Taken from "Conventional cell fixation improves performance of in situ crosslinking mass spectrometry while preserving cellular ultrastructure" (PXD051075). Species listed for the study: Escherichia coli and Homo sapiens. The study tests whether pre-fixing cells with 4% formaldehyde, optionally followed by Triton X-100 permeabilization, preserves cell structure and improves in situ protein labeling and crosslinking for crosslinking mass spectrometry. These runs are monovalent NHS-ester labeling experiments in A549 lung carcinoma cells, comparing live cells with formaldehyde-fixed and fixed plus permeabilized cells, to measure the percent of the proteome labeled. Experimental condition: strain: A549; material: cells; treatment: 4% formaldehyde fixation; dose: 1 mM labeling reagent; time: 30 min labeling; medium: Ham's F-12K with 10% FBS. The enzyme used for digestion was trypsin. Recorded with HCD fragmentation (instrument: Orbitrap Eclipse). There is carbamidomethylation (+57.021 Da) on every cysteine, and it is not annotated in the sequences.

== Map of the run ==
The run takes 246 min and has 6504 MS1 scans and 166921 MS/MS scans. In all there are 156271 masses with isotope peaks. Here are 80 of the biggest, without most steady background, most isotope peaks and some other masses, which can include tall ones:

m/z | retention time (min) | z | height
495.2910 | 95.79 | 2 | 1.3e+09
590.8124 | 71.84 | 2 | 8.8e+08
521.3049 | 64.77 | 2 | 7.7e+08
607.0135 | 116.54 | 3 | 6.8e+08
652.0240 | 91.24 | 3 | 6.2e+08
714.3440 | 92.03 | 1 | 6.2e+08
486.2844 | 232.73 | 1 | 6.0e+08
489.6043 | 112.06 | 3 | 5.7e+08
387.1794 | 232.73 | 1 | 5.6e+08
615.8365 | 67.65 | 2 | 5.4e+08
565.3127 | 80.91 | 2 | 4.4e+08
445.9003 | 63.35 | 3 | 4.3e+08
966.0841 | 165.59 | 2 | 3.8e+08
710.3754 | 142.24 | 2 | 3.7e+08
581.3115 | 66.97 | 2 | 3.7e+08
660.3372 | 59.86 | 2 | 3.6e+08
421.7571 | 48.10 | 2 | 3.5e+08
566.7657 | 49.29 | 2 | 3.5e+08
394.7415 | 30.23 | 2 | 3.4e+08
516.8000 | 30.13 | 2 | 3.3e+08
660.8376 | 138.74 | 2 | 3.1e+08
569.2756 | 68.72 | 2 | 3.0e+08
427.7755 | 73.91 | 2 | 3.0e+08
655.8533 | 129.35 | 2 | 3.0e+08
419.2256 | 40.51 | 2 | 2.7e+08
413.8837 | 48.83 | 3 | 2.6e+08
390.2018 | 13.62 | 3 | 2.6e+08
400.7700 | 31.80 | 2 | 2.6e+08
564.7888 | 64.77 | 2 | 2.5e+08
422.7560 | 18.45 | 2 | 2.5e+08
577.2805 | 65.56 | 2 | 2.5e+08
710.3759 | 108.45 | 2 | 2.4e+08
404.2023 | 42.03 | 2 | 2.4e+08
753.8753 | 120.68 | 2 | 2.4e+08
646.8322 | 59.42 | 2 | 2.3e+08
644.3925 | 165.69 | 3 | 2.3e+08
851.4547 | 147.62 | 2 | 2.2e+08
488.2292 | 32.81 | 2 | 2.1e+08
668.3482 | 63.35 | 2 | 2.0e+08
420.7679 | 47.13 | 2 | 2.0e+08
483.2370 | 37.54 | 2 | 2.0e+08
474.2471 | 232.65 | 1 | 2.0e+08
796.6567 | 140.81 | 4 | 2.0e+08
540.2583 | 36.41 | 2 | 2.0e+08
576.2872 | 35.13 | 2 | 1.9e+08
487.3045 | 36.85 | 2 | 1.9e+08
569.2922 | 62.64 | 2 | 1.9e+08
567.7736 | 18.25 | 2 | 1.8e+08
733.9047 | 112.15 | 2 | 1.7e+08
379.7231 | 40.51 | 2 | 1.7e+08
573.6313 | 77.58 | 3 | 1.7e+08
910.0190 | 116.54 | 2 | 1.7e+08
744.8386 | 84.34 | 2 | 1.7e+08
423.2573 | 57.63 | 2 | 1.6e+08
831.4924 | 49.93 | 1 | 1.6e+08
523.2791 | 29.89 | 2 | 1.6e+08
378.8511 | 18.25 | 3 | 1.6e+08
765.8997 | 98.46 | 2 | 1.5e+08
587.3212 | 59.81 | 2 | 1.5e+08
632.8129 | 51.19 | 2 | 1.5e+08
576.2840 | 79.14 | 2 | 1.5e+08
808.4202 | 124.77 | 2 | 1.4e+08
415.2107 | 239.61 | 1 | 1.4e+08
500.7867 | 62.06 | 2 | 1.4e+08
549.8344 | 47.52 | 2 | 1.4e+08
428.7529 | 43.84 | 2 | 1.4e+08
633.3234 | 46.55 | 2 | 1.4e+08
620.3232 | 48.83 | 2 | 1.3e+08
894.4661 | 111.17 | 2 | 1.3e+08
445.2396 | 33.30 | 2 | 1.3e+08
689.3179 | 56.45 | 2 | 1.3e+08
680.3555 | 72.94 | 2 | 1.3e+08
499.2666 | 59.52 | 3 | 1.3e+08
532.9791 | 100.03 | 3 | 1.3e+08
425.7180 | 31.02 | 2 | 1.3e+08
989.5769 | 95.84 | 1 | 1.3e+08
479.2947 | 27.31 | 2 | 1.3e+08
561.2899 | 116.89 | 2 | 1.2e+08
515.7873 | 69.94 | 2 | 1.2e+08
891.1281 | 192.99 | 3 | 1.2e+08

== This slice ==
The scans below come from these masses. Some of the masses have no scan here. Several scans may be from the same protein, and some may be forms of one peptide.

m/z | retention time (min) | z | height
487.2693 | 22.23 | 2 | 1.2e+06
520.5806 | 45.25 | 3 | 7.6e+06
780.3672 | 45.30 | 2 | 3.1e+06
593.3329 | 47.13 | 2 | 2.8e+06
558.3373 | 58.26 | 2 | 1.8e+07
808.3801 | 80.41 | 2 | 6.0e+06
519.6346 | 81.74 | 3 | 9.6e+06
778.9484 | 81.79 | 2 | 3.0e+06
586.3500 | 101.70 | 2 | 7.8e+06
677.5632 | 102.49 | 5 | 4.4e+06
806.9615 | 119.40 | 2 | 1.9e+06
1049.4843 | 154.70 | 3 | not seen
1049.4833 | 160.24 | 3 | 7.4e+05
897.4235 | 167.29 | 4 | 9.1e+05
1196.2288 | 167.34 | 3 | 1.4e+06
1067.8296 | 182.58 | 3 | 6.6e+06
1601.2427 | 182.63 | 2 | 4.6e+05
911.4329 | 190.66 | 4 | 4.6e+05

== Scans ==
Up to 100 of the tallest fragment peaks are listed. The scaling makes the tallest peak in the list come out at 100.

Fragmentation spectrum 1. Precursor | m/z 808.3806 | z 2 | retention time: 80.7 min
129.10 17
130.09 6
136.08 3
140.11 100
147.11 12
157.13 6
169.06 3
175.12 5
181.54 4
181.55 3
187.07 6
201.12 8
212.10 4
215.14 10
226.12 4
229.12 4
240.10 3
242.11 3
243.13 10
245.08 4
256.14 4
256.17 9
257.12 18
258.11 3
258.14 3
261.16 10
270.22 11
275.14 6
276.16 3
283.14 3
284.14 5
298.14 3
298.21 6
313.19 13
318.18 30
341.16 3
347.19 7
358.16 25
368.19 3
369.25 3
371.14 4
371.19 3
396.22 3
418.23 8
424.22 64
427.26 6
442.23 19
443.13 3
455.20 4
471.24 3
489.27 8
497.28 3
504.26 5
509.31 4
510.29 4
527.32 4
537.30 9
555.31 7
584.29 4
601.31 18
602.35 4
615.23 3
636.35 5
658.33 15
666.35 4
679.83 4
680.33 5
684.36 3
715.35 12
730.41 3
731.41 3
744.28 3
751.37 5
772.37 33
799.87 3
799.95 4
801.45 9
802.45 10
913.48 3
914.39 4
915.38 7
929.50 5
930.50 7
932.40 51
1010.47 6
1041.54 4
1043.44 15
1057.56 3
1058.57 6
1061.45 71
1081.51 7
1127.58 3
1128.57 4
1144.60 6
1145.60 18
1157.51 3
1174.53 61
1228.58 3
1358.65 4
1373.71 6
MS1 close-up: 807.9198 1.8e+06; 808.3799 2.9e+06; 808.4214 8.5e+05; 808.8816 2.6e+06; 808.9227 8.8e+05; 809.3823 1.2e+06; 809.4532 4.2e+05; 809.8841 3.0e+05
Proposed peptide: EGAK[Propionyl]LECGGGPWGNK
Confidence: 0.90
Protein: Aldehyde dehydrogenase 1A1 (ALDH1A1, P00352)
Peak labels:
m/z 129.10: y1-18
m/z 130.09: y1-17
m/z 147.11: y1
m/z 169.06: b2-18
m/z 187.07: b2
m/z 212.10: internal-GGP
m/z 215.14: internal-LE-28
m/z 240.10: b3-18
m/z 243.13: internal-LE
m/z 256.14: internal-PW-28
m/z 256.17: internal-AK[Propionyl]
m/z 258.11: b3
m/z 261.16: y2
m/z 270.22: internal-K[Propionyl]L-28
m/z 284.14: internal-PW
m/z 298.21: internal-K[Propionyl]L
m/z 313.19: internal-GAK[Propionyl]
m/z 318.18: y3
m/z 341.16: internal-GPW
m/z 369.25: internal-AK[Propionyl]L
m/z 424.22: b4-18
m/z 427.26: internal-K[Propionyl]LE
m/z 442.23: b4
m/z 455.20: internal-PWGN
m/z 504.26: y4
m/z 527.32: a5
m/z 537.30: b5-18
m/z 555.31: b5
m/z 584.29: y5-17
m/z 601.31: y5
m/z 658.33: y6
m/z 666.35: b6-18
m/z 679.83: y12(2+)
m/z 680.33: y12(2+) iso1
m/z 684.36: b6
m/z 715.35: y7
m/z 772.37: y8
m/z 799.87: p-17(2+)
m/z 915.38: y9-17
m/z 932.40: y9
m/z 1043.44: y10-18
m/z 1061.45: y10
m/z 1157.51: y11-17
m/z 1174.53: y11
m/z 1358.65: y12

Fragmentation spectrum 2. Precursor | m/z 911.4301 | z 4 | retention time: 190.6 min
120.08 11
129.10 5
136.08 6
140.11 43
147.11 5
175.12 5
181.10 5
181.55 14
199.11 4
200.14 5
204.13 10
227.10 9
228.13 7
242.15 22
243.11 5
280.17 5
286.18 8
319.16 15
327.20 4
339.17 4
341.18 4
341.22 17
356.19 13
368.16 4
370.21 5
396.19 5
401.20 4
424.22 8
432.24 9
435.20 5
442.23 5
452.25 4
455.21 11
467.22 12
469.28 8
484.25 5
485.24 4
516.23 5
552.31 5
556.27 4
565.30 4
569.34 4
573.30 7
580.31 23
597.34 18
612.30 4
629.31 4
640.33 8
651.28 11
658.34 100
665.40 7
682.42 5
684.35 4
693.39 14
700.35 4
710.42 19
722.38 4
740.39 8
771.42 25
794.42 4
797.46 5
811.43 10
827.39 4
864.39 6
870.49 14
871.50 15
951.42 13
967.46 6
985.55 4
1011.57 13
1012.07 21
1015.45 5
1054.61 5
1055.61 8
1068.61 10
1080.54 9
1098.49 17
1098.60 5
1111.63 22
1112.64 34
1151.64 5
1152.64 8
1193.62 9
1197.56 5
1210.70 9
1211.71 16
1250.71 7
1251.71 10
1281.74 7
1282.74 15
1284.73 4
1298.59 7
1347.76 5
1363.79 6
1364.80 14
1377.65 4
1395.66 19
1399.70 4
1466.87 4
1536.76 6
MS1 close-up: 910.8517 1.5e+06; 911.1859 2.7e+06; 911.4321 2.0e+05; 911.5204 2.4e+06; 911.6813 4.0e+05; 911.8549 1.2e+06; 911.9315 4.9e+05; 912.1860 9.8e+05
Proposed peptide: EGAK[Propionyl]LECGGGPWGNK[Propionyl]GYFVQPTVFSNVTDEMR
Confidence: 0.35
Other possibilities: something else 0.65
Protein: Aldehyde dehydrogenase 1A1 (ALDH1A1, P00352), if the peptide is right
Peak labels:
m/z 120.08: imm F
m/z 136.08: imm Y
m/z 175.12: y1
m/z 424.22: b4-18
m/z 435.20: y3
m/z 442.23: b4
m/z 651.28: y5
m/z 684.35: b6
m/z 827.39: b15(2+)
m/z 864.39: y7
m/z 951.42: y8
m/z 1015.45: b10
m/z 1098.49: y9
m/z 1197.56: y10
m/z 1298.59: b12
m/z 1377.65: y12-18
m/z 1395.66: y12

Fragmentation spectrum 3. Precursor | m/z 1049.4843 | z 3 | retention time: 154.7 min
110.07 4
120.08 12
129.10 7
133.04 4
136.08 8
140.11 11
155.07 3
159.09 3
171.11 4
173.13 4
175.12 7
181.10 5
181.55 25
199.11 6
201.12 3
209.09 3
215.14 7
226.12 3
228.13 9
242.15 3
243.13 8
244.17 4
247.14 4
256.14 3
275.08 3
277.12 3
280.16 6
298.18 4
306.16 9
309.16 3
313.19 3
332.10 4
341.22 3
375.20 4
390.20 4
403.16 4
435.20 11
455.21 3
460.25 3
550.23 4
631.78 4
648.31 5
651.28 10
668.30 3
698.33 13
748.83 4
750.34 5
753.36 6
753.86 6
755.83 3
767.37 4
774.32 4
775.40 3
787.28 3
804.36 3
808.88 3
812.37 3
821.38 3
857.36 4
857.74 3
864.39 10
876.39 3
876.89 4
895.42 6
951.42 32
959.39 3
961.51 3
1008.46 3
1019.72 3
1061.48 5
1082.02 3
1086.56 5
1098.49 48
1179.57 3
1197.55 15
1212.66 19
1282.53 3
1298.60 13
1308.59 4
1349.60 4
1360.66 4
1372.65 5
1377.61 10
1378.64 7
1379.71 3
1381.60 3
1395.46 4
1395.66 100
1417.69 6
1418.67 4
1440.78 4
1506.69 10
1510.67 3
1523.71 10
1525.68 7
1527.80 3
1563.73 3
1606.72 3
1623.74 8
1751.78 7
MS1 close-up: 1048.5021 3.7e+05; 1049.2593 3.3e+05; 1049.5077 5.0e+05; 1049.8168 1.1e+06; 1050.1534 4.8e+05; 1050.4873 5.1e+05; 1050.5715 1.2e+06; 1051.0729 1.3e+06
Proposed peptide: LECGGGPWGN[Deamidated]KGYFVQPTVFSNVTDEMR
Confidence: 0.85
Other possibilities: something else 0.15
Protein: Aldehyde dehydrogenase 1A1 (ALDH1A1, P00352)
Peak labels:
m/z 120.08: imm F
m/z 133.04: imm C(cam)
m/z 136.08: imm Y
m/z 159.09: imm W
m/z 171.11: internal-PT-28
m/z 173.13: internal-TV-28
m/z 175.12: y1
m/z 181.10: internal-PT-18
m/z 199.11: internal-PT
m/z 201.12: internal-TV
m/z 215.14: a2
m/z 226.12: internal-QP
m/z 228.13: internal-VQ
m/z 243.13: b2
m/z 247.14: internal-FV
m/z 275.08: internal-CGG
m/z 280.16: internal-PTV-18
m/z 298.18: internal-PTV
m/z 306.16: y2
m/z 332.10: internal-CGGG
m/z 375.20: internal-FVQ
m/z 403.16: b3
m/z 435.20: y3
m/z 550.23: y4
m/z 651.28: y5
m/z 698.33: y12(2+)
m/z 750.34: y6
m/z 753.36: y13-18(2+)
m/z 753.86: y13-18(2+) iso1
m/z 812.37: b15(2+)
m/z 857.36: b8
m/z 864.39: y7
m/z 876.39: b16(2+)
m/z 876.89: b16(2+) iso1
m/z 951.42: y8
m/z 1098.49: y9
m/z 1197.55: y10
m/z 1298.60: y11
m/z 1372.65: y25(2+)
m/z 1378.64: y12-17
m/z 1395.66: y12
m/z 1506.69: y13-17
m/z 1523.71: y13
m/z 1751.78: b16

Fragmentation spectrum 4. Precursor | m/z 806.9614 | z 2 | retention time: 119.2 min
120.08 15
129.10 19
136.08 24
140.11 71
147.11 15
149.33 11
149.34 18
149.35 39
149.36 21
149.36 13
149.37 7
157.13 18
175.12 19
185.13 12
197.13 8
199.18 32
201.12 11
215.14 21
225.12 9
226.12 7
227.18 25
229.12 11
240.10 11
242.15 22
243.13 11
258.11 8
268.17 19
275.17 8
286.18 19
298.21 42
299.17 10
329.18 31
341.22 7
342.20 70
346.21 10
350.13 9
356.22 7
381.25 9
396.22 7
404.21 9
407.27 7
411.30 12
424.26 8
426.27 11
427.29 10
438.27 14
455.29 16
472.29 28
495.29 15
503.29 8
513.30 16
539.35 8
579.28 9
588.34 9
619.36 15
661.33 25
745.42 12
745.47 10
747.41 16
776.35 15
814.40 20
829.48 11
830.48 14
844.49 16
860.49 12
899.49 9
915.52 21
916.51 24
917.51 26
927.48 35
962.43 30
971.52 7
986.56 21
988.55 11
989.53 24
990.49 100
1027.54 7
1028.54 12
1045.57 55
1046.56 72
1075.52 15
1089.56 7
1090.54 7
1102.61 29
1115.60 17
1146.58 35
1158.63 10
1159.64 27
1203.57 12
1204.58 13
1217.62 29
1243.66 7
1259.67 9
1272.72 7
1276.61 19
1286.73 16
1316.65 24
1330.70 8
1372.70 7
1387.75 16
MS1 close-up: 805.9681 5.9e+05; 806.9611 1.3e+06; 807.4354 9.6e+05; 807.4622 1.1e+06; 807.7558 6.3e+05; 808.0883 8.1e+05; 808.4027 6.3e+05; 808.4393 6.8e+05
Proposed peptide: ILDLIESGK[Propionyl]K[Propionyl]EGAK
Confidence: 0.90
Protein: Aldehyde dehydrogenase 1A1 (ALDH1A1, P00352)
Peak labels:
m/z 129.10: y1-18
m/z 147.11: y1
m/z 199.18: a2
m/z 201.12: y2-17
m/z 227.18: b2
m/z 275.17: y3
m/z 342.20: b3
m/z 404.21: y4
m/z 427.29: a4
m/z 455.29: b4
m/z 513.30: b9(2+)
m/z 588.34: y5
m/z 829.48: y7
m/z 899.49: y8-17
m/z 916.51: y8
m/z 917.51: y8 iso1
m/z 1027.54: y9-18
m/z 1158.63: y10

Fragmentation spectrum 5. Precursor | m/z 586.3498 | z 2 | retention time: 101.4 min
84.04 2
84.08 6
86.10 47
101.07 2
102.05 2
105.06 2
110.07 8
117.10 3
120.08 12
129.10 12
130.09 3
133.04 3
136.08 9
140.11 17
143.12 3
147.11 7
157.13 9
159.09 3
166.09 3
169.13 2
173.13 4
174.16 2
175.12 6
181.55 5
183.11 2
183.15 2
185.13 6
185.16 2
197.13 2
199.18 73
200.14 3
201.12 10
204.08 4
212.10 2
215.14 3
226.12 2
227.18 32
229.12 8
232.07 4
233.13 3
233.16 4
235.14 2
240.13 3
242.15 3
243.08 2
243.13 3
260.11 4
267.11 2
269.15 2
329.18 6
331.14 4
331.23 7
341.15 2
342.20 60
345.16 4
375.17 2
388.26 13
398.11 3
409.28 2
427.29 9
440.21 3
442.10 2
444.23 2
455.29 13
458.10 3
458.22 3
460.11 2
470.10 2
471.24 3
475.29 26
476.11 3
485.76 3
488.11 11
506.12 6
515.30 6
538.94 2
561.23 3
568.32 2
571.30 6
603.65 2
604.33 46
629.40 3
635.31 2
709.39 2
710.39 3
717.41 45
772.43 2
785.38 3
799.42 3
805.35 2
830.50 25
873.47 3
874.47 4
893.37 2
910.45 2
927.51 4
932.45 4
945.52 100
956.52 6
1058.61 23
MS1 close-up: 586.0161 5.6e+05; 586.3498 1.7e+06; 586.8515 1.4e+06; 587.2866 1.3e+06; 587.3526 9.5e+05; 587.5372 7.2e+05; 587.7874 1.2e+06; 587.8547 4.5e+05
Compared with scan 4, the neutral mass is about 441.22 Da lighter. Shared peaks include that scan's b2, b3, b4 and y1. Shifted by that mass: that scan's y7 to 388.26 (y3 here), y8 to 475.29 (y4 here), y10 to 717.41 (y6 here).
Proposed peptide: ILDLIESGK[Propionyl]K
Confidence: 0.90
Protein: Aldehyde dehydrogenase 1A1 (ALDH1A1, P00352)
Peak labels:
m/z 84.04: imm E-18
m/z 84.08: imm K-17
m/z 86.10: imm L/I
m/z 102.05: imm E
m/z 129.10: y1-18
m/z 130.09: y1-17
m/z 147.11: y1
m/z 199.18: a2
m/z 201.12: internal-LD-28
m/z 215.14: internal-IE-28
m/z 227.18: b2
m/z 229.12: internal-LD
m/z 242.15: internal-GK[Propionyl]
m/z 243.13: internal-IE
m/z 329.18: internal-SGK[Propionyl]
m/z 331.23: y2
m/z 342.20: b3
m/z 388.26: y3
m/z 427.29: a4
m/z 455.29: b4
m/z 458.22: internal-ESGK[Propionyl]
m/z 471.24: internal-DLIE
m/z 475.29: y4
m/z 604.33: y5
m/z 717.41: y6
m/z 830.50: y7
m/z 927.51: y8-18
m/z 945.52: y8
m/z 1058.61: y9

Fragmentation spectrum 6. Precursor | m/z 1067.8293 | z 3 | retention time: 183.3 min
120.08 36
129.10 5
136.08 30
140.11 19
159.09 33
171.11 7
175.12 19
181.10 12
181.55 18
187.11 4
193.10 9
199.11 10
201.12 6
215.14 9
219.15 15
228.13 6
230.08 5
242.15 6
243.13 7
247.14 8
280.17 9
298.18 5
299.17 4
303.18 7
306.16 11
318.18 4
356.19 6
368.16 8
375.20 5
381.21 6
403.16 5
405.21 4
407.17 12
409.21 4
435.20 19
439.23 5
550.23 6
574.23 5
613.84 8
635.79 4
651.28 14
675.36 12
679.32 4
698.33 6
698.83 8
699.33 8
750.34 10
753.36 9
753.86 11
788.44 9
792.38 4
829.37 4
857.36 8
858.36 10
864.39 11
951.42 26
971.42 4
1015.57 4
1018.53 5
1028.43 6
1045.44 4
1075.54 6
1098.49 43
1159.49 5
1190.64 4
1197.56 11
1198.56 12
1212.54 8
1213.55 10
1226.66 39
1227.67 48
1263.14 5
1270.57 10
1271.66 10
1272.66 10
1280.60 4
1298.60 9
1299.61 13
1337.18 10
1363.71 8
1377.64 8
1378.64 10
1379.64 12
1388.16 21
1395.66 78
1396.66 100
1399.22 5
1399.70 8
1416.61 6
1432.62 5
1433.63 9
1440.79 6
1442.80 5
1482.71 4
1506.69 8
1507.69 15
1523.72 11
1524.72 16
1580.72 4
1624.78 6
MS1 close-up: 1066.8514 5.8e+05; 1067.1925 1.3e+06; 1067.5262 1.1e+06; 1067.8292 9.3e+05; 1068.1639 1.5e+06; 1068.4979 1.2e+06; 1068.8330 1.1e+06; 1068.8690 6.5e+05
Compared with scan 3, the neutral mass is about 55.03 Da heavier. Shared peaks include scan 3's y7, y8, y9, y10, y11, y12, y12(2+) and y13.
Proposed peptide: LECGGGPWGNK[Propionyl]GYFVQPTVFSNVTDEMR
Confidence: 0.90
Protein: Aldehyde dehydrogenase 1A1 (ALDH1A1, P00352)
Peak labels:
m/z 120.08: imm F
m/z 136.08: imm Y
m/z 159.09: imm W
m/z 171.11: internal-PT-28
m/z 175.12: y1
m/z 181.10: internal-PT-18
m/z 199.11: internal-PT
m/z 201.12: internal-TV
m/z 215.14: a2
m/z 219.15: internal-FV-28
m/z 228.13: internal-VQ
m/z 242.15: internal-K[Propionyl]G
m/z 243.13: b2
m/z 247.14: internal-FV
m/z 280.17: internal-PTV-18
m/z 298.18: internal-PTV
m/z 299.17: internal-NK[Propionyl]
m/z 306.16: y2
m/z 356.19: internal-GNK[Propionyl]
m/z 368.16: internal-GYF
m/z 375.20: internal-FVQ
m/z 403.16: b3
m/z 405.21: internal-K[Propionyl]GY
m/z 435.20: y3
m/z 550.23: y4
m/z 574.23: b6
m/z 651.28: y5
m/z 698.33: y12(2+)
m/z 698.83: y12(2+) iso1
m/z 699.33: y12(2+) iso2
m/z 750.34: y6
m/z 753.36: y13-18(2+)
m/z 753.86: y13-18(2+) iso1
m/z 829.37: a8
m/z 857.36: b8
m/z 864.39: y7
m/z 951.42: y8
m/z 1028.43: b10
m/z 1098.49: y9
m/z 1197.56: y10
m/z 1198.56: y10 iso1
m/z 1212.54: b11
m/z 1213.55: b11 iso1
m/z 1280.60: y11-18
m/z 1298.60: y11
m/z 1299.61: y11 iso1
m/z 1377.64: y12-18
m/z 1378.64: y12-18 iso1
m/z 1379.64: y12-18 iso2
m/z 1395.66: y12
m/z 1396.66: y12 iso1
m/z 1432.62: b13
m/z 1433.63: b13 iso1
m/z 1506.69: y13-17
m/z 1507.69: y13-17 iso1
m/z 1523.72: y13
m/z 1524.72: y13 iso1

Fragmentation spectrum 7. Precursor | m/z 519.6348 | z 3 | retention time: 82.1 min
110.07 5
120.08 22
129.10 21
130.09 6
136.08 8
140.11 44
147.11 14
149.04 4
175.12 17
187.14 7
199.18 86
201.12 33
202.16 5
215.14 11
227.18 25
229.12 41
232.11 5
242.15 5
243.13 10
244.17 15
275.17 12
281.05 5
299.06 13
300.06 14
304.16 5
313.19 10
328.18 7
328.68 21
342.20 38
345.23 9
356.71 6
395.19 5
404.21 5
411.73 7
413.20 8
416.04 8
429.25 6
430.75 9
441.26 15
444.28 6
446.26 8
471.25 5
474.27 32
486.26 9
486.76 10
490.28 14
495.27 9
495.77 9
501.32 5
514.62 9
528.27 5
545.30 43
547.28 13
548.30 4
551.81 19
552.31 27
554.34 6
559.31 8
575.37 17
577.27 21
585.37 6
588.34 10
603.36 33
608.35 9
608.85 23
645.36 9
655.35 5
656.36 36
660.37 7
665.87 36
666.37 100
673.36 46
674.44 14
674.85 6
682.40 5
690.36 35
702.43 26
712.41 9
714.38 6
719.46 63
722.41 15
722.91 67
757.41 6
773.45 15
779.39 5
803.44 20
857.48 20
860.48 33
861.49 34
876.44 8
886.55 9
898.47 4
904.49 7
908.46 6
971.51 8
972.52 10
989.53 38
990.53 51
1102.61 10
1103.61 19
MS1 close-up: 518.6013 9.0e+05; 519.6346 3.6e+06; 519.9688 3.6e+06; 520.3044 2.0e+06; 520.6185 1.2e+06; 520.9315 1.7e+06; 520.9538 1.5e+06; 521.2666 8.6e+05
Against scan 4, the neutral mass is about 56.03 Da lighter. Recurring here: scan 4's b2, b3, y1, y3, y4 and y5. Shifted by that mass: that scan's y7 to 773.45, y8 to 860.48, y10 to 1102.61.
Proposed peptide: ILDLIESGKK[Propionyl]EGAK
Confidence: 0.85
Other possibilities: something else 0.15
Protein: Aldehyde dehydrogenase 1A1 (ALDH1A1, P00352)
Peak labels:
m/z 129.10: y1-18
m/z 130.09: y1-17
m/z 147.11: y1
m/z 199.18: a2
m/z 201.12: y2-17
m/z 227.18: b2
m/z 275.17: y3
m/z 342.20: b3
m/z 404.21: y4
m/z 430.75: y8(2+)
m/z 471.25: internal-DLIE
m/z 486.26: y9-18(2+)
m/z 486.76: y9-18(2+) iso1
m/z 495.27: y9(2+)
m/z 495.77: y9(2+) iso1
m/z 551.81: y10(2+)
m/z 588.34: y5
m/z 608.35: y11(2+)
m/z 665.87: y12(2+)
m/z 722.41: y13(2+)
m/z 773.45: y7
m/z 860.48: y8
m/z 861.49: y8 iso1
m/z 971.51: y9-18
m/z 989.53: y9
m/z 1102.61: y10

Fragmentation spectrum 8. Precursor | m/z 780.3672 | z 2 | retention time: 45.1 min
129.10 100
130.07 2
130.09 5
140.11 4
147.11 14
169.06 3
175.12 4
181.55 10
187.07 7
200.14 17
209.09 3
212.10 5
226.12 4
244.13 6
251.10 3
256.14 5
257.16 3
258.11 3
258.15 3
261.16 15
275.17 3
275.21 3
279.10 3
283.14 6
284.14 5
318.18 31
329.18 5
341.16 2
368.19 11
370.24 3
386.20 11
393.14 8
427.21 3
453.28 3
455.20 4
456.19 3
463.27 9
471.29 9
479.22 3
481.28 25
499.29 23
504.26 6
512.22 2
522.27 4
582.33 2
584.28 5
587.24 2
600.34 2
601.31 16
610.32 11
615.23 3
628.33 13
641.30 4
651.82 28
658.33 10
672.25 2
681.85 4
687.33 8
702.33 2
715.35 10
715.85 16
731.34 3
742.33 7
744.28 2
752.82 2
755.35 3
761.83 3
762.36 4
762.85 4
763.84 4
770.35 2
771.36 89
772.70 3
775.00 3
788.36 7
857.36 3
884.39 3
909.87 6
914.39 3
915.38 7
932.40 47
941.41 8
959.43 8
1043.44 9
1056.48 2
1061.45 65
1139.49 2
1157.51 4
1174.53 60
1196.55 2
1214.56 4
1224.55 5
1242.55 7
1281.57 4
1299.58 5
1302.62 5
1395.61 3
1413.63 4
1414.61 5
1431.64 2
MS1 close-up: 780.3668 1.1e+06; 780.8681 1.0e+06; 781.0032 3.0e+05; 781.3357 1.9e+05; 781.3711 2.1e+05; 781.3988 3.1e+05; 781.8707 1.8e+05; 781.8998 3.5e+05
Compared with scan 1, this peptide measures about 56.03 Da lighter. Recurring here: scan 1's y3, y4, y5, y6, y7, y9, y10 and y11. Moved by the same mass, divided by the ion's charge: that scan's b4 to 386.20, b5 to 499.29, b6 to 628.33, y12 to 1302.62, y12(2+) to 651.82.
Proposed peptide: EGAKLECGGGPWGNK
Confidence: 0.99
Protein: Aldehyde dehydrogenase 1A1 (ALDH1A1, P00352)
Peak labels:
m/z 129.10: y1-18
m/z 130.09: y1-17
m/z 147.11: y1
m/z 169.06: b2-18
m/z 187.07: b2
m/z 200.14: internal-AK
m/z 212.10: internal-GGP
m/z 244.13: y2-17
m/z 256.14: internal-PW-28
m/z 257.16: internal-GAK
m/z 258.11: b3
m/z 261.16: y2
m/z 284.14: internal-PW
m/z 318.18: y3
m/z 341.16: internal-GPW
m/z 368.19: b4-18
m/z 370.24: internal-GAKL
m/z 386.20: b4
m/z 455.20: internal-PWGN
m/z 471.29: a5
m/z 481.28: b5-18
m/z 499.29: b5
m/z 504.26: y4
m/z 584.28: y5-17
m/z 600.34: a6
m/z 601.31: y5
m/z 610.32: b6-18
m/z 628.33: b6
m/z 641.30: y6-17
m/z 651.82: y12(2+)
m/z 658.33: y6
m/z 687.33: y13(2+)
m/z 715.35: y7
m/z 715.85: y14(2+)
m/z 755.35: y8-17
m/z 770.35: b7-18
m/z 771.36: p-18(2+)
m/z 788.36: b7
m/z 884.39: b9-18
m/z 915.38: y9-17
m/z 932.40: y9
m/z 941.41: b10-18
m/z 959.43: b10
m/z 1043.44: y10-18
m/z 1056.48: b11
m/z 1061.45: y10
m/z 1157.51: y11-17
m/z 1174.53: y11
m/z 1214.56: a12
m/z 1224.55: b12-18
m/z 1242.55: b12
m/z 1281.57: b13-18
m/z 1299.58: b13
m/z 1302.62: y12
m/z 1395.61: b14-18
m/z 1413.63: b14

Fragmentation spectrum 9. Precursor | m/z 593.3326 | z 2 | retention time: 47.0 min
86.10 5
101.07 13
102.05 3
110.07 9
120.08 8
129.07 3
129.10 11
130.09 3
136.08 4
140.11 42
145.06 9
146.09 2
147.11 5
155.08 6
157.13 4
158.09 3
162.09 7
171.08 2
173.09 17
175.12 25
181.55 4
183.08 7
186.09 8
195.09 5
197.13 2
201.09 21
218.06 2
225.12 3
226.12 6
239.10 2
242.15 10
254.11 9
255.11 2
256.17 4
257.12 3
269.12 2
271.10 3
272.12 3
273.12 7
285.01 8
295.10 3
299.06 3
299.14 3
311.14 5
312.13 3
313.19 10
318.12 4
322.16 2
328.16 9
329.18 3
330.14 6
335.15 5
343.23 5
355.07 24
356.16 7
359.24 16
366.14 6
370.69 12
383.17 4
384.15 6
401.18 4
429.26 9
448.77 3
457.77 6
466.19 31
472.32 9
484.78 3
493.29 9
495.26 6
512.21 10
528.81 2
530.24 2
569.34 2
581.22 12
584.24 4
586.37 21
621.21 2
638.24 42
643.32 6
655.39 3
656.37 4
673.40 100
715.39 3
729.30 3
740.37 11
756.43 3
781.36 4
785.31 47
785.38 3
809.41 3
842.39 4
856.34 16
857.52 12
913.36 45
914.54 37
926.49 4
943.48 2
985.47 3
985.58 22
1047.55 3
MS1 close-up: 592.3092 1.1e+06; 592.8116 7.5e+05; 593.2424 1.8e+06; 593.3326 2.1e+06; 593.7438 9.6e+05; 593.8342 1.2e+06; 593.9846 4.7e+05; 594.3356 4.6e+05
Proposed peptide: EAAGK[Propionyl]SNLK[Propionyl]R
Confidence: 0.90
Protein: Aldehyde dehydrogenase 1A1 (ALDH1A1, P00352)
Peak labels:
m/z 86.10: imm L/I
m/z 102.05: a1
m/z 158.09: y1-17
m/z 173.09: a2
m/z 175.12: y1
m/z 183.08: b2-18
m/z 201.09: b2
m/z 254.11: b3-18
m/z 272.12: b3
m/z 311.14: b4-18
m/z 313.19: internal-AGK[Propionyl]
m/z 329.18: internal-GK[Propionyl]S
m/z 359.24: y2
m/z 429.26: y6(2+)
m/z 448.77: y7-18(2+)
m/z 457.77: y7(2+)
m/z 472.32: y3
m/z 484.78: y8-17(2+)
m/z 493.29: y8(2+)
m/z 495.26: b5-18
m/z 528.81: y9(2+)
m/z 569.34: y4-17
m/z 586.37: y4
m/z 655.39: y5-18
m/z 656.37: y5-17
m/z 673.40: y5
m/z 809.41: b8-18
m/z 857.52: y6
m/z 914.54: y7
m/z 985.58: y8

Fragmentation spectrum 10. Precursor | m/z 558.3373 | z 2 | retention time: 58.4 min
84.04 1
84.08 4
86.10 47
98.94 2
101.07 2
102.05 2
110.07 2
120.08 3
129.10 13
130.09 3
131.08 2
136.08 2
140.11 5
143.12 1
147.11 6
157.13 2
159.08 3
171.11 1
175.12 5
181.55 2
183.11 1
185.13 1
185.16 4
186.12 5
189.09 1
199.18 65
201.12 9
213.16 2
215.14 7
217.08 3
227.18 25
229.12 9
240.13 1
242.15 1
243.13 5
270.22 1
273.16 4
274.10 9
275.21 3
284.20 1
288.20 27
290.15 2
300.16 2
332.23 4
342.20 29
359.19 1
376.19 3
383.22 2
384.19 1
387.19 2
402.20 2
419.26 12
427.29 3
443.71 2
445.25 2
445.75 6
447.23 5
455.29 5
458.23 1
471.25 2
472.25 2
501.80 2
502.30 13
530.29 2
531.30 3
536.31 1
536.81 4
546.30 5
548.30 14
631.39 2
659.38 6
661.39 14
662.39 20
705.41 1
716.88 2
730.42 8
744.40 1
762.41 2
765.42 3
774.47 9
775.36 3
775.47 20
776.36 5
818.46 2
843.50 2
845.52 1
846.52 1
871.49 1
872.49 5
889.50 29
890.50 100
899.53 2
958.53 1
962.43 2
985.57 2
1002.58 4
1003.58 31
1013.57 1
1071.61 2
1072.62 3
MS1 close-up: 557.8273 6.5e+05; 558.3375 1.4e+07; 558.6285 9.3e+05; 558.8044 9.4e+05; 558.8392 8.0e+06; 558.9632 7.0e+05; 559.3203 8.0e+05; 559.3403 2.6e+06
Relative to scan 5, the neutral mass is about 56.02 Da lighter. Recurring here: scan 5's b2, b3, b4 and y1. Moved by the same mass: scan 5's y2 to 275.21, y3 to 332.23, y4 to 419.26, y5 to 548.30, y6 to 661.39.
Proposed peptide: ILDLIESGKK
Confidence: 0.99
Protein: Aldehyde dehydrogenase 1A1 (ALDH1A1, P00352)
Peak labels:
m/z 84.04: imm E-18
m/z 84.08: imm K-17
m/z 86.10: imm L/I
m/z 102.05: imm E
m/z 129.10: y1-18
m/z 130.09: y1-17
m/z 147.11: y1
m/z 199.18: a2
m/z 227.18: b2
m/z 273.16: internal-SGK
m/z 275.21: y2
m/z 332.23: y3
m/z 342.20: b3
m/z 402.20: internal-ESGK
m/z 419.26: y4
m/z 427.29: a4
m/z 445.25: y8(2+)
m/z 455.29: b4
m/z 471.25: internal-DLIE
m/z 501.80: y9(2+)
m/z 530.29: y5-18
m/z 548.30: y5
m/z 661.39: y6
m/z 774.47: y7
m/z 871.49: y8-18
m/z 889.50: y8
m/z 1002.58: y9
Probable second peptide in the scan: SADIALVAGGSR, 2+, precursor 558.80. Ions: b2 159.08, y1 175.12, b3 274.10, y4 376.19, b4 387.19, y5 447.23, b5 458.23, y6 546.30, y7 659.38, y8 730.42, y9 843.50, y10 958.53

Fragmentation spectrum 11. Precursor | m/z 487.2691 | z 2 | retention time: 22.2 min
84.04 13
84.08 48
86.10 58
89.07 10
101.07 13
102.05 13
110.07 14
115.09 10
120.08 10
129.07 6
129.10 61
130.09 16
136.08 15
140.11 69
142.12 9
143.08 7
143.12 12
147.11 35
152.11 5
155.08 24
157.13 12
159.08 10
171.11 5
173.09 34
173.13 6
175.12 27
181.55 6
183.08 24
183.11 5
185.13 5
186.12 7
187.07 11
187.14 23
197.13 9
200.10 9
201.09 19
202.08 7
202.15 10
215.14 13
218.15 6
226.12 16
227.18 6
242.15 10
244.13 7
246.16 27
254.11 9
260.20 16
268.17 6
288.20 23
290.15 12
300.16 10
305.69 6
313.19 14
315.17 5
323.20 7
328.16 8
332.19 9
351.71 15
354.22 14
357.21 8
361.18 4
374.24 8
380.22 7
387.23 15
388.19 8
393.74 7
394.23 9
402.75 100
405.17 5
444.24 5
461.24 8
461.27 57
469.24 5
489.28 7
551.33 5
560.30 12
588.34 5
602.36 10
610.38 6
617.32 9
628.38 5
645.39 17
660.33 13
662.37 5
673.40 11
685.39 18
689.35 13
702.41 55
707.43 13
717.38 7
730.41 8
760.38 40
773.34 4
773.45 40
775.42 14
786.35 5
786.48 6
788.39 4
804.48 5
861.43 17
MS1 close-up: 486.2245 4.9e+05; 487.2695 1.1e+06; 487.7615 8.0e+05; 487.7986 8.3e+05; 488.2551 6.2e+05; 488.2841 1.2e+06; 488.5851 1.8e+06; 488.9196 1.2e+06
Against scan 9, this peptide measures about 212.13 Da lighter. Shared peaks include that scan's b2. Moved by the same mass: scan 9's y2 to 147.11 (y1 here), y3 to 260.20 (y2 here), y4 to 374.24 (y3 here), y5 to 461.27 (y4 here), y6 to 645.39 (y5 here).
Proposed peptide: EAAGK[Propionyl]SNLK
Confidence: 0.90
Protein: Aldehyde dehydrogenase 1A1 (ALDH1A1, P00352)
Peak labels:
m/z 84.04: imm E-18
m/z 84.08: imm K-17
m/z 86.10: imm L/I
m/z 102.05: a1
m/z 129.10: y1-18
m/z 130.09: y1-17
m/z 147.11: y1
m/z 173.09: a2
m/z 183.08: b2-18
m/z 200.10: internal-AAG
m/z 201.09: b2
m/z 244.13: a3
m/z 254.11: b3-18
m/z 260.20: y2
m/z 313.19: internal-AGK[Propionyl]
m/z 315.17: internal-SNL
m/z 323.20: y5(2+)
m/z 351.71: y6(2+)
m/z 357.21: y3-17
m/z 374.24: y3
m/z 387.23: y7(2+)
m/z 444.24: y4-17
m/z 461.27: y4
m/z 645.39: y5
m/z 685.39: y6-17
m/z 702.41: y6
m/z 773.45: y7

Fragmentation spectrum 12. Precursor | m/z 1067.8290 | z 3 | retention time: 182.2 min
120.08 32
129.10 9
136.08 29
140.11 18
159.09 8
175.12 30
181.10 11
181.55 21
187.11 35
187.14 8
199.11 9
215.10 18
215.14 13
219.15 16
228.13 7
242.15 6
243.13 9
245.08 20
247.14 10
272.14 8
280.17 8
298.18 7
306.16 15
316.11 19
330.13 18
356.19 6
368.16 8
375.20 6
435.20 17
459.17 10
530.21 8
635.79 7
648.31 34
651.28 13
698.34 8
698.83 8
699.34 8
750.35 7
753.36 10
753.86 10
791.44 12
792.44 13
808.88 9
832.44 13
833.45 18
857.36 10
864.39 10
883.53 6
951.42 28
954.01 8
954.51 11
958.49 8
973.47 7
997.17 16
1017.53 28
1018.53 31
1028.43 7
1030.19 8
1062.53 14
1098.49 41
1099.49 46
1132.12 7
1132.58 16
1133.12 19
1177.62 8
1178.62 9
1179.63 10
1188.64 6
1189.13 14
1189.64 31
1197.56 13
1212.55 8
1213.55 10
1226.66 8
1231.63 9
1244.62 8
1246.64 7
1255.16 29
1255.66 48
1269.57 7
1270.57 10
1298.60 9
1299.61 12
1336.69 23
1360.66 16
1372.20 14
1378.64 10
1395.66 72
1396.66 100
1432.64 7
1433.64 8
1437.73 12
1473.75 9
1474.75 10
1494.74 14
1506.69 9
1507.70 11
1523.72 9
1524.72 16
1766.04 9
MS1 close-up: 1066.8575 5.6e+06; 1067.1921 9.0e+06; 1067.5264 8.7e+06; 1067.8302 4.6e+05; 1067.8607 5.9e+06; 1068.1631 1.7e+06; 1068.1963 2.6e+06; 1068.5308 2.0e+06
Same precursor as scan 6. The peaks in common include scan 6's y7, y8, y9, y10, y11, y12, y12(2+) and y13.
Proposed peptide: LECGGGPWGNK[Propionyl]GYFVQPTVFSNVTDEMR
Confidence: 0.90
Protein: Aldehyde dehydrogenase 1A1 (ALDH1A1, P00352)
Peak labels:
m/z 120.08: imm F
m/z 136.08: imm Y
m/z 159.09: imm W
m/z 175.12: y1
m/z 215.14: a2
m/z 243.13: b2
m/z 280.17: internal-PTV-18
m/z 298.18: internal-PTV
m/z 306.16: y2
m/z 356.19: internal-GNK[Propionyl]
m/z 368.16: internal-GYF
m/z 375.20: internal-FVQ
m/z 435.20: y3
m/z 651.28: y5
m/z 698.34: y12(2+)
m/z 698.83: y12(2+) iso1
m/z 699.34: y12(2+) iso2
m/z 750.35: y6
m/z 753.36: y13-18(2+)
m/z 753.86: y13-17(2+)
m/z 857.36: b8
m/z 864.39: y7
m/z 951.42: y8
m/z 1028.43: b10
m/z 1098.49: y9
m/z 1099.49: y9 iso1
m/z 1197.56: y10
m/z 1212.55: b11
m/z 1213.55: b11 iso1
m/z 1269.57: b12
m/z 1270.57: b12 iso1
m/z 1298.60: y11
m/z 1299.61: y11 iso1
m/z 1378.64: y12-17
m/z 1395.66: y12
m/z 1396.66: y12 iso1
m/z 1432.64: b13
m/z 1433.64: b13 iso1
m/z 1506.69: y13-17
m/z 1507.70: y13-17 iso1
m/z 1523.72: y13

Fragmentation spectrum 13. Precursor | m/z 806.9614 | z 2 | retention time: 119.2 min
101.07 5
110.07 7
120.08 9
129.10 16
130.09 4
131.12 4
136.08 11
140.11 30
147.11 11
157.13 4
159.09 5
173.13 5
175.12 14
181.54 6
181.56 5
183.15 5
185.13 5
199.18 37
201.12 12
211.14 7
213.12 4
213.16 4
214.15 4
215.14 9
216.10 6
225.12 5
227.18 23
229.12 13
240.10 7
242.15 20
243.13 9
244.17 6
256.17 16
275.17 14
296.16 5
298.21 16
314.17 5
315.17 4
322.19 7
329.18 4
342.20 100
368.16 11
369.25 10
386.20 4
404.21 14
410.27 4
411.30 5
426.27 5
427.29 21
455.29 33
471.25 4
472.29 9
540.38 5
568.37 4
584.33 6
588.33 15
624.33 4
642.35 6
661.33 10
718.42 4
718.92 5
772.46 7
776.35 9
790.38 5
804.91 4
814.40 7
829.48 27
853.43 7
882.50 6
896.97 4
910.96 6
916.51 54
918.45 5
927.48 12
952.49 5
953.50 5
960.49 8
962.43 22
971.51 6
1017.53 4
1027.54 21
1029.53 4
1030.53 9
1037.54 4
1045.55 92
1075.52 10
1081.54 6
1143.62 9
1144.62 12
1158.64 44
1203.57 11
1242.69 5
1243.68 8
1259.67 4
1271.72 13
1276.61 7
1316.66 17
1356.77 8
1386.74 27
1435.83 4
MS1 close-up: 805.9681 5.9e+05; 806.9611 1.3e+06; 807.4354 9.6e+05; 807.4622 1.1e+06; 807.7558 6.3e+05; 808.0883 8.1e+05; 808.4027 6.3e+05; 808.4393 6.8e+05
Same precursor as scan 4 and at about the same time. The peaks in common include scan 4's b4, y1, y3, y4, y5, y7, y8 and y10.
Proposed peptide: ILDLIESGK[Propionyl]K[Propionyl]EGAK
Confidence: 0.90
Protein: Aldehyde dehydrogenase 1A1 (ALDH1A1, P00352)
Peak labels:
m/z 129.10: y1-18
m/z 130.09: y1-17
m/z 147.11: y1
m/z 199.18: a2
m/z 201.12: y2-17
m/z 214.15: internal-GK[Propionyl]-28
m/z 215.14: internal-IE-28
m/z 225.12: internal-IE-18
m/z 227.18: b2
m/z 229.12: internal-LD
m/z 242.15: internal-GK[Propionyl]
m/z 243.13: internal-IE
m/z 275.17: y3
m/z 296.16: internal-K[Propionyl]E-18
m/z 314.17: internal-K[Propionyl]E
m/z 329.18: internal-SGK[Propionyl]
m/z 342.20: b3
m/z 369.25: internal-K[Propionyl]K[Propionyl]
m/z 386.20: y4-18
m/z 404.21: y4
m/z 426.27: internal-GK[Propionyl]K[Propionyl]
m/z 427.29: a4
m/z 455.29: b4
m/z 471.25: internal-DLIE
m/z 540.38: a5
m/z 568.37: b5
m/z 588.33: y5
m/z 772.46: y6
m/z 829.48: y7
m/z 916.51: y8
m/z 1027.54: y9-18
m/z 1045.55: y9
m/z 1158.64: y10
m/z 1271.72: y11
m/z 1386.74: y12

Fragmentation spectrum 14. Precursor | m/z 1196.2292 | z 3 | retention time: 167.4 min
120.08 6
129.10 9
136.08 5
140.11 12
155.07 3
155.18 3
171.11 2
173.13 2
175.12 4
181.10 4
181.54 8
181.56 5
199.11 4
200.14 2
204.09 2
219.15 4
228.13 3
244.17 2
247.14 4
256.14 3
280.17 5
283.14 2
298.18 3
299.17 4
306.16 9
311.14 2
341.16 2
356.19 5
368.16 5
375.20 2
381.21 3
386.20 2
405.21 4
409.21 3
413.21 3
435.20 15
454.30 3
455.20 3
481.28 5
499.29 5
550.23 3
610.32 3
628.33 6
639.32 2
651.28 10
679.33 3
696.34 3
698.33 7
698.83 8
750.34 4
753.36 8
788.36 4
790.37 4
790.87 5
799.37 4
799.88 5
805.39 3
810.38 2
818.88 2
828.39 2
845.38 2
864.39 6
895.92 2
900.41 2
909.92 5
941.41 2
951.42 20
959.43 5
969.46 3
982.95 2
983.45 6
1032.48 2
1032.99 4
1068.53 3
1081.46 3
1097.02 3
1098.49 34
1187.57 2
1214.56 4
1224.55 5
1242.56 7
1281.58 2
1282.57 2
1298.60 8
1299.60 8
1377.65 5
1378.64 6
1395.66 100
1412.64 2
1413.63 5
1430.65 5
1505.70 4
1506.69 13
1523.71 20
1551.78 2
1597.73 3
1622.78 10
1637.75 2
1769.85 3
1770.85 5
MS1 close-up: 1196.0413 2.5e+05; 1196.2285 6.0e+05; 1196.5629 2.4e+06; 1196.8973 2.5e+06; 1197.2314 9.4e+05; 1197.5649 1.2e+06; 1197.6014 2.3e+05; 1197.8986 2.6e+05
Relative to scan 6, this peptide measures about 385.20 Da heavier. Shared peaks include that scan's y6, y7, y8, y9, y11, y12, y12(2+) and y13. Shifted by that mass: scan 6's b2 to 628.33 (b6 here), b3 to 788.36 (b7 here), b6 to 959.43 (b10 here), b8 to 1242.56 (b12 here), b10 to 1413.63 (b14 here).
Proposed peptide: EGAKLECGGGPWGNK[Propionyl]GYFVQPTVFSNVTDEMR
Confidence: 0.90
Protein: Aldehyde dehydrogenase 1A1 (ALDH1A1, P00352)
Peak labels:
m/z 120.08: imm F
m/z 136.08: imm Y
m/z 171.11: internal-PT-28
m/z 175.12: y1
m/z 181.10: internal-PT-18
m/z 199.11: internal-PT
m/z 200.14: internal-AK
m/z 219.15: internal-FV-28
m/z 228.13: internal-VQ
m/z 247.14: internal-FV
m/z 280.17: internal-PTV-18
m/z 283.14: internal-YF-28
m/z 298.18: internal-PTV
m/z 299.17: internal-NK[Propionyl]
m/z 306.16: y2
m/z 311.14: internal-YF
m/z 341.16: internal-GPW
m/z 356.19: internal-GNK[Propionyl]
m/z 368.16: internal-GYF
m/z 375.20: internal-FVQ
m/z 386.20: b4
m/z 405.21: internal-K[Propionyl]GY
m/z 413.21: internal-GNK[Propionyl]G
m/z 435.20: y3
m/z 455.20: internal-PWGN
m/z 481.28: b5-18
m/z 499.29: b5
m/z 550.23: y4
m/z 610.32: b6-18
m/z 628.33: b6
m/z 639.32: internal-PWGNK[Propionyl]
m/z 651.28: y5
m/z 696.34: internal-PWGNK[Propionyl]G
m/z 698.33: y12(2+)
m/z 698.83: y12(2+) iso1
m/z 750.34: y6
m/z 753.36: y13-18(2+)
m/z 788.36: b7
m/z 790.37: b15-18(2+)
m/z 790.87: b15-18(2+) iso1
m/z 799.37: b15(2+)
m/z 799.88: b15(2+) iso1
m/z 818.88: b16-18(2+)
m/z 845.38: b8
m/z 864.39: y7
m/z 900.41: b17-18(2+)
m/z 941.41: b10-18
m/z 951.42: y8
m/z 959.43: b10
m/z 982.95: b18(2+)
m/z 1032.48: b19(2+)
m/z 1032.99: b19(2+) iso1
m/z 1081.46: y9-17
m/z 1098.49: y9
m/z 1214.56: a12
m/z 1224.55: b12-18
m/z 1242.56: b12
m/z 1298.60: y11
m/z 1299.60: y11 iso1
m/z 1377.65: y12-18
m/z 1378.64: y12-17
m/z 1395.66: y12
m/z 1413.63: b14
m/z 1505.70: y13-18
m/z 1506.69: y13-17
m/z 1523.71: y13
m/z 1597.73: b15
m/z 1622.78: y14
m/z 1637.75: b16-17
m/z 1769.85: y15
m/z 1770.85: y15 iso1

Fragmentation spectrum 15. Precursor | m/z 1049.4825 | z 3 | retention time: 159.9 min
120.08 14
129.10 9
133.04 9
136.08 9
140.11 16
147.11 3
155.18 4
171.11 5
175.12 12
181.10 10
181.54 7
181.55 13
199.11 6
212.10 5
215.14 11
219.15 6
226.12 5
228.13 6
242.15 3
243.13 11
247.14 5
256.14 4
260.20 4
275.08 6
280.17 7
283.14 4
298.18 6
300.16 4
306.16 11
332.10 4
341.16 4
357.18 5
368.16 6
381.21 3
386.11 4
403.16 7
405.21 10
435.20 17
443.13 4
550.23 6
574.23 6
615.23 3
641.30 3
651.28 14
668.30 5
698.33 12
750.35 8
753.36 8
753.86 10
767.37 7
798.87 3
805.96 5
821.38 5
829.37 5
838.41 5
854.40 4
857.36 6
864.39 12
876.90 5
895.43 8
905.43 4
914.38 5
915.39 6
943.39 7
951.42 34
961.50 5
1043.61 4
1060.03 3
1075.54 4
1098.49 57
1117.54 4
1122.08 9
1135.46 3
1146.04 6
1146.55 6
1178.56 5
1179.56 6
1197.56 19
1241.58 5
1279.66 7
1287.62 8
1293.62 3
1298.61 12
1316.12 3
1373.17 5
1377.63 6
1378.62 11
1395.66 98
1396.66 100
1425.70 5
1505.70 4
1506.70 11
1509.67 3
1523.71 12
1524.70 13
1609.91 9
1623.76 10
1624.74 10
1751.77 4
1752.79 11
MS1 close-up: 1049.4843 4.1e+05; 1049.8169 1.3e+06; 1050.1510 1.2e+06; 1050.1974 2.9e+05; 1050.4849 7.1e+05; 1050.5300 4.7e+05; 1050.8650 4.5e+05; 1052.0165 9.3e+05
Proposed peptide: LECGGGPWGN[Deamidated]KGYFVQPTVFSNVTDEMR
Confidence: 0.45
Other possibilities: LECGGGPWGNKGYFVQ[Deamidated]PTVFSNVTDEMR 0.35; something else 0.20
Localization is not certain.
Protein: Aldehyde dehydrogenase 1A1 (ALDH1A1, P00352)
Peak labels (top candidate):
m/z 120.08: imm F
m/z 133.04: imm C(cam)
m/z 136.08: imm Y
m/z 171.11: internal-PT-28
m/z 175.12: y1
m/z 181.10: internal-PT-18
m/z 199.11: internal-PT
m/z 212.10: internal-GGP
m/z 215.14: a2
m/z 219.15: internal-FV-28
m/z 226.12: internal-QP
m/z 228.13: internal-VQ
m/z 243.13: b2
m/z 247.14: internal-FV
m/z 275.08: internal-CGG
m/z 280.17: internal-PTV-18
m/z 298.18: internal-PTV
m/z 306.16: y2
m/z 332.10: internal-CGGG
m/z 341.16: internal-GPW
m/z 368.16: internal-GYF
m/z 403.16: b3
m/z 435.20: y3
m/z 550.23: y4
m/z 574.23: b6
m/z 641.30: internal-PWGN[Deamidated]KG
m/z 651.28: y5
m/z 698.33: y12(2+)
m/z 750.35: y6
m/z 753.36: y13-18(2+)
m/z 753.86: y13-18(2+) iso1
m/z 829.37: a8
m/z 857.36: b8
m/z 864.39: y7
m/z 914.38: b9
m/z 951.42: y8
m/z 1098.49: y9
m/z 1197.56: y10
m/z 1298.61: y11
m/z 1378.62: y12-17
m/z 1395.66: y12
m/z 1396.66: y12 iso1
m/z 1505.70: y13-18
m/z 1506.70: y13-17
m/z 1523.71: y13
m/z 1751.77: b16

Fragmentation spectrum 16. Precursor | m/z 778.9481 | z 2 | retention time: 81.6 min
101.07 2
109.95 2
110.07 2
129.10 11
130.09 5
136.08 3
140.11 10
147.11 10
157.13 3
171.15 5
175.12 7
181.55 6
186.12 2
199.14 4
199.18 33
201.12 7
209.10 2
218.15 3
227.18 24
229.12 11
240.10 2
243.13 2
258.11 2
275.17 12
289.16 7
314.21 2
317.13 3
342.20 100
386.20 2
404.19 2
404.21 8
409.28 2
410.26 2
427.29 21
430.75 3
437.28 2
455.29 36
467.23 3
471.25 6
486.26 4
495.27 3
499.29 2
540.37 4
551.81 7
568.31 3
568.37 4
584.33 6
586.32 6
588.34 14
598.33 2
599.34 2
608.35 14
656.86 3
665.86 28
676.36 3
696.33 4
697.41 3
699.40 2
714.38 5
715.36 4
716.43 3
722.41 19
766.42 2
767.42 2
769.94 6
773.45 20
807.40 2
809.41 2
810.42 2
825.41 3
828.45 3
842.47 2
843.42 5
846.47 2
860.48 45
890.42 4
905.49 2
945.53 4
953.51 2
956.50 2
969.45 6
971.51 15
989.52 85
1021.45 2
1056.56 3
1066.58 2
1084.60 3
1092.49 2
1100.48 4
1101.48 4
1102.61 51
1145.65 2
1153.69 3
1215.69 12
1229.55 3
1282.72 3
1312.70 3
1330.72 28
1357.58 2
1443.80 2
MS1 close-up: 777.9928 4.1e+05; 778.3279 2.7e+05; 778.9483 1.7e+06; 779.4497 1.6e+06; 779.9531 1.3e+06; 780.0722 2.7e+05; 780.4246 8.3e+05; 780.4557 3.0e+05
Same neutral mass as scan 7, at another charge and at about the same time. Shared peaks include that scan's y8(2+), y9, y9(2+), y10, y10(2+), y11(2+), y12(2+) and y13(2+).
Proposed peptide: ILDLIESGKK[Propionyl]EGAK
Confidence: 0.90
Protein: Aldehyde dehydrogenase 1A1 (ALDH1A1, P00352)
Peak labels:
m/z 129.10: y1-18
m/z 130.09: y1-17
m/z 147.11: y1
m/z 186.12: internal-GK
m/z 199.18: a2
m/z 201.12: y2-17
m/z 218.15: y2
m/z 227.18: b2
m/z 229.12: internal-LD
m/z 240.10: internal-EGA-18
m/z 243.13: internal-IE
m/z 258.11: internal-EGA
m/z 275.17: y3
m/z 314.21: a3
m/z 342.20: b3
m/z 386.20: y4-18
m/z 404.21: y4
m/z 427.29: a4
m/z 430.75: y8(2+)
m/z 437.28: b4-18
m/z 455.29: b4
m/z 471.25: internal-DLIE
m/z 486.26: y9-18(2+)
m/z 495.27: y9(2+)
m/z 499.29: internal-GKK[Propionyl]E
m/z 540.37: a5
m/z 551.81: y10(2+)
m/z 568.37: b5
m/z 588.34: y5
m/z 599.34: y11-18(2+)
m/z 608.35: y11(2+)
m/z 656.86: y12-18(2+)
m/z 665.86: y12(2+)
m/z 697.41: b6
m/z 699.40: y6-17
m/z 716.43: y6
m/z 722.41: y13(2+)
m/z 769.94: p-18(2+)
m/z 773.45: y7
m/z 842.47: y8-18
m/z 860.48: y8
m/z 971.51: y9-18
m/z 989.52: y9
m/z 1084.60: y10-18
m/z 1102.61: y10
m/z 1153.69: b10
m/z 1215.69: y11
m/z 1282.72: b11
m/z 1312.70: y12-18
m/z 1330.72: y12
m/z 1443.80: y13

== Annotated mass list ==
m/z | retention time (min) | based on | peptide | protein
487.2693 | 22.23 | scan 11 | EAAGK[Propionyl]SNLK | ALDH1A1
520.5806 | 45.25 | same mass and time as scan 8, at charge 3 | EGAKLECGGGPWGNK | ALDH1A1
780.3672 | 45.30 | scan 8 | EGAKLECGGGPWGNK | ALDH1A1
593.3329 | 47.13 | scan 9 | EAAGK[Propionyl]SNLK[Propionyl]R | ALDH1A1
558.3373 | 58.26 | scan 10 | ILDLIESGKK | ALDH1A1
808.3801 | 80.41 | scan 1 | EGAK[Propionyl]LECGGGPWGNK | ALDH1A1
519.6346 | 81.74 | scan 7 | ILDLIESGKK[Propionyl]EGAK | ALDH1A1
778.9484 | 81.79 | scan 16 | ILDLIESGKK[Propionyl]EGAK | ALDH1A1
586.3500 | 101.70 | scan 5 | ILDLIESGK[Propionyl]K | ALDH1A1
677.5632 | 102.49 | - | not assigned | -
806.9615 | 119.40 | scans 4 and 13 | ILDLIESGK[Propionyl]K[Propionyl]EGAK | ALDH1A1
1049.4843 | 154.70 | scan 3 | LECGGGPWGN[Deamidated]KGYFVQPTVFSNVTDEMR | ALDH1A1
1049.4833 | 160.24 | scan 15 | LECGGGPWGN[Deamidated]KGYFVQPTVFSNVTDEMR (site uncertain) | ALDH1A1
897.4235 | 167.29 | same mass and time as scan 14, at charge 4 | EGAKLECGGGPWGNK[Propionyl]GYFVQPTVFSNVTDEMR | ALDH1A1
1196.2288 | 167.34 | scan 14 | EGAKLECGGGPWGNK[Propionyl]GYFVQPTVFSNVTDEMR | ALDH1A1
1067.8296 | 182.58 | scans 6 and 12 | LECGGGPWGNK[Propionyl]GYFVQPTVFSNVTDEMR | ALDH1A1
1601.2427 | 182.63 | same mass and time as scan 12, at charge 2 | LECGGGPWGNK[Propionyl]GYFVQPTVFSNVTDEMR | ALDH1A1
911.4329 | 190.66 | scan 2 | EGAK[Propionyl]LECGGGPWGNK[Propionyl]GYFVQPTVFSNVTDEMR (only a guess) | ALDH1A1, if the peptide is right

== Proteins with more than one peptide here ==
- Scans 1, 3, 4, 5, 6, 7, 8, 9, 10, 11, 12, 13, 14, 15 and 16: 7 peptides of Aldehyde dehydrogenase 1A1 (ALDH1A1, P00352). These scans cover residues 256-265 and 354-395 of its 501 residues. Scan 2 may belong here too.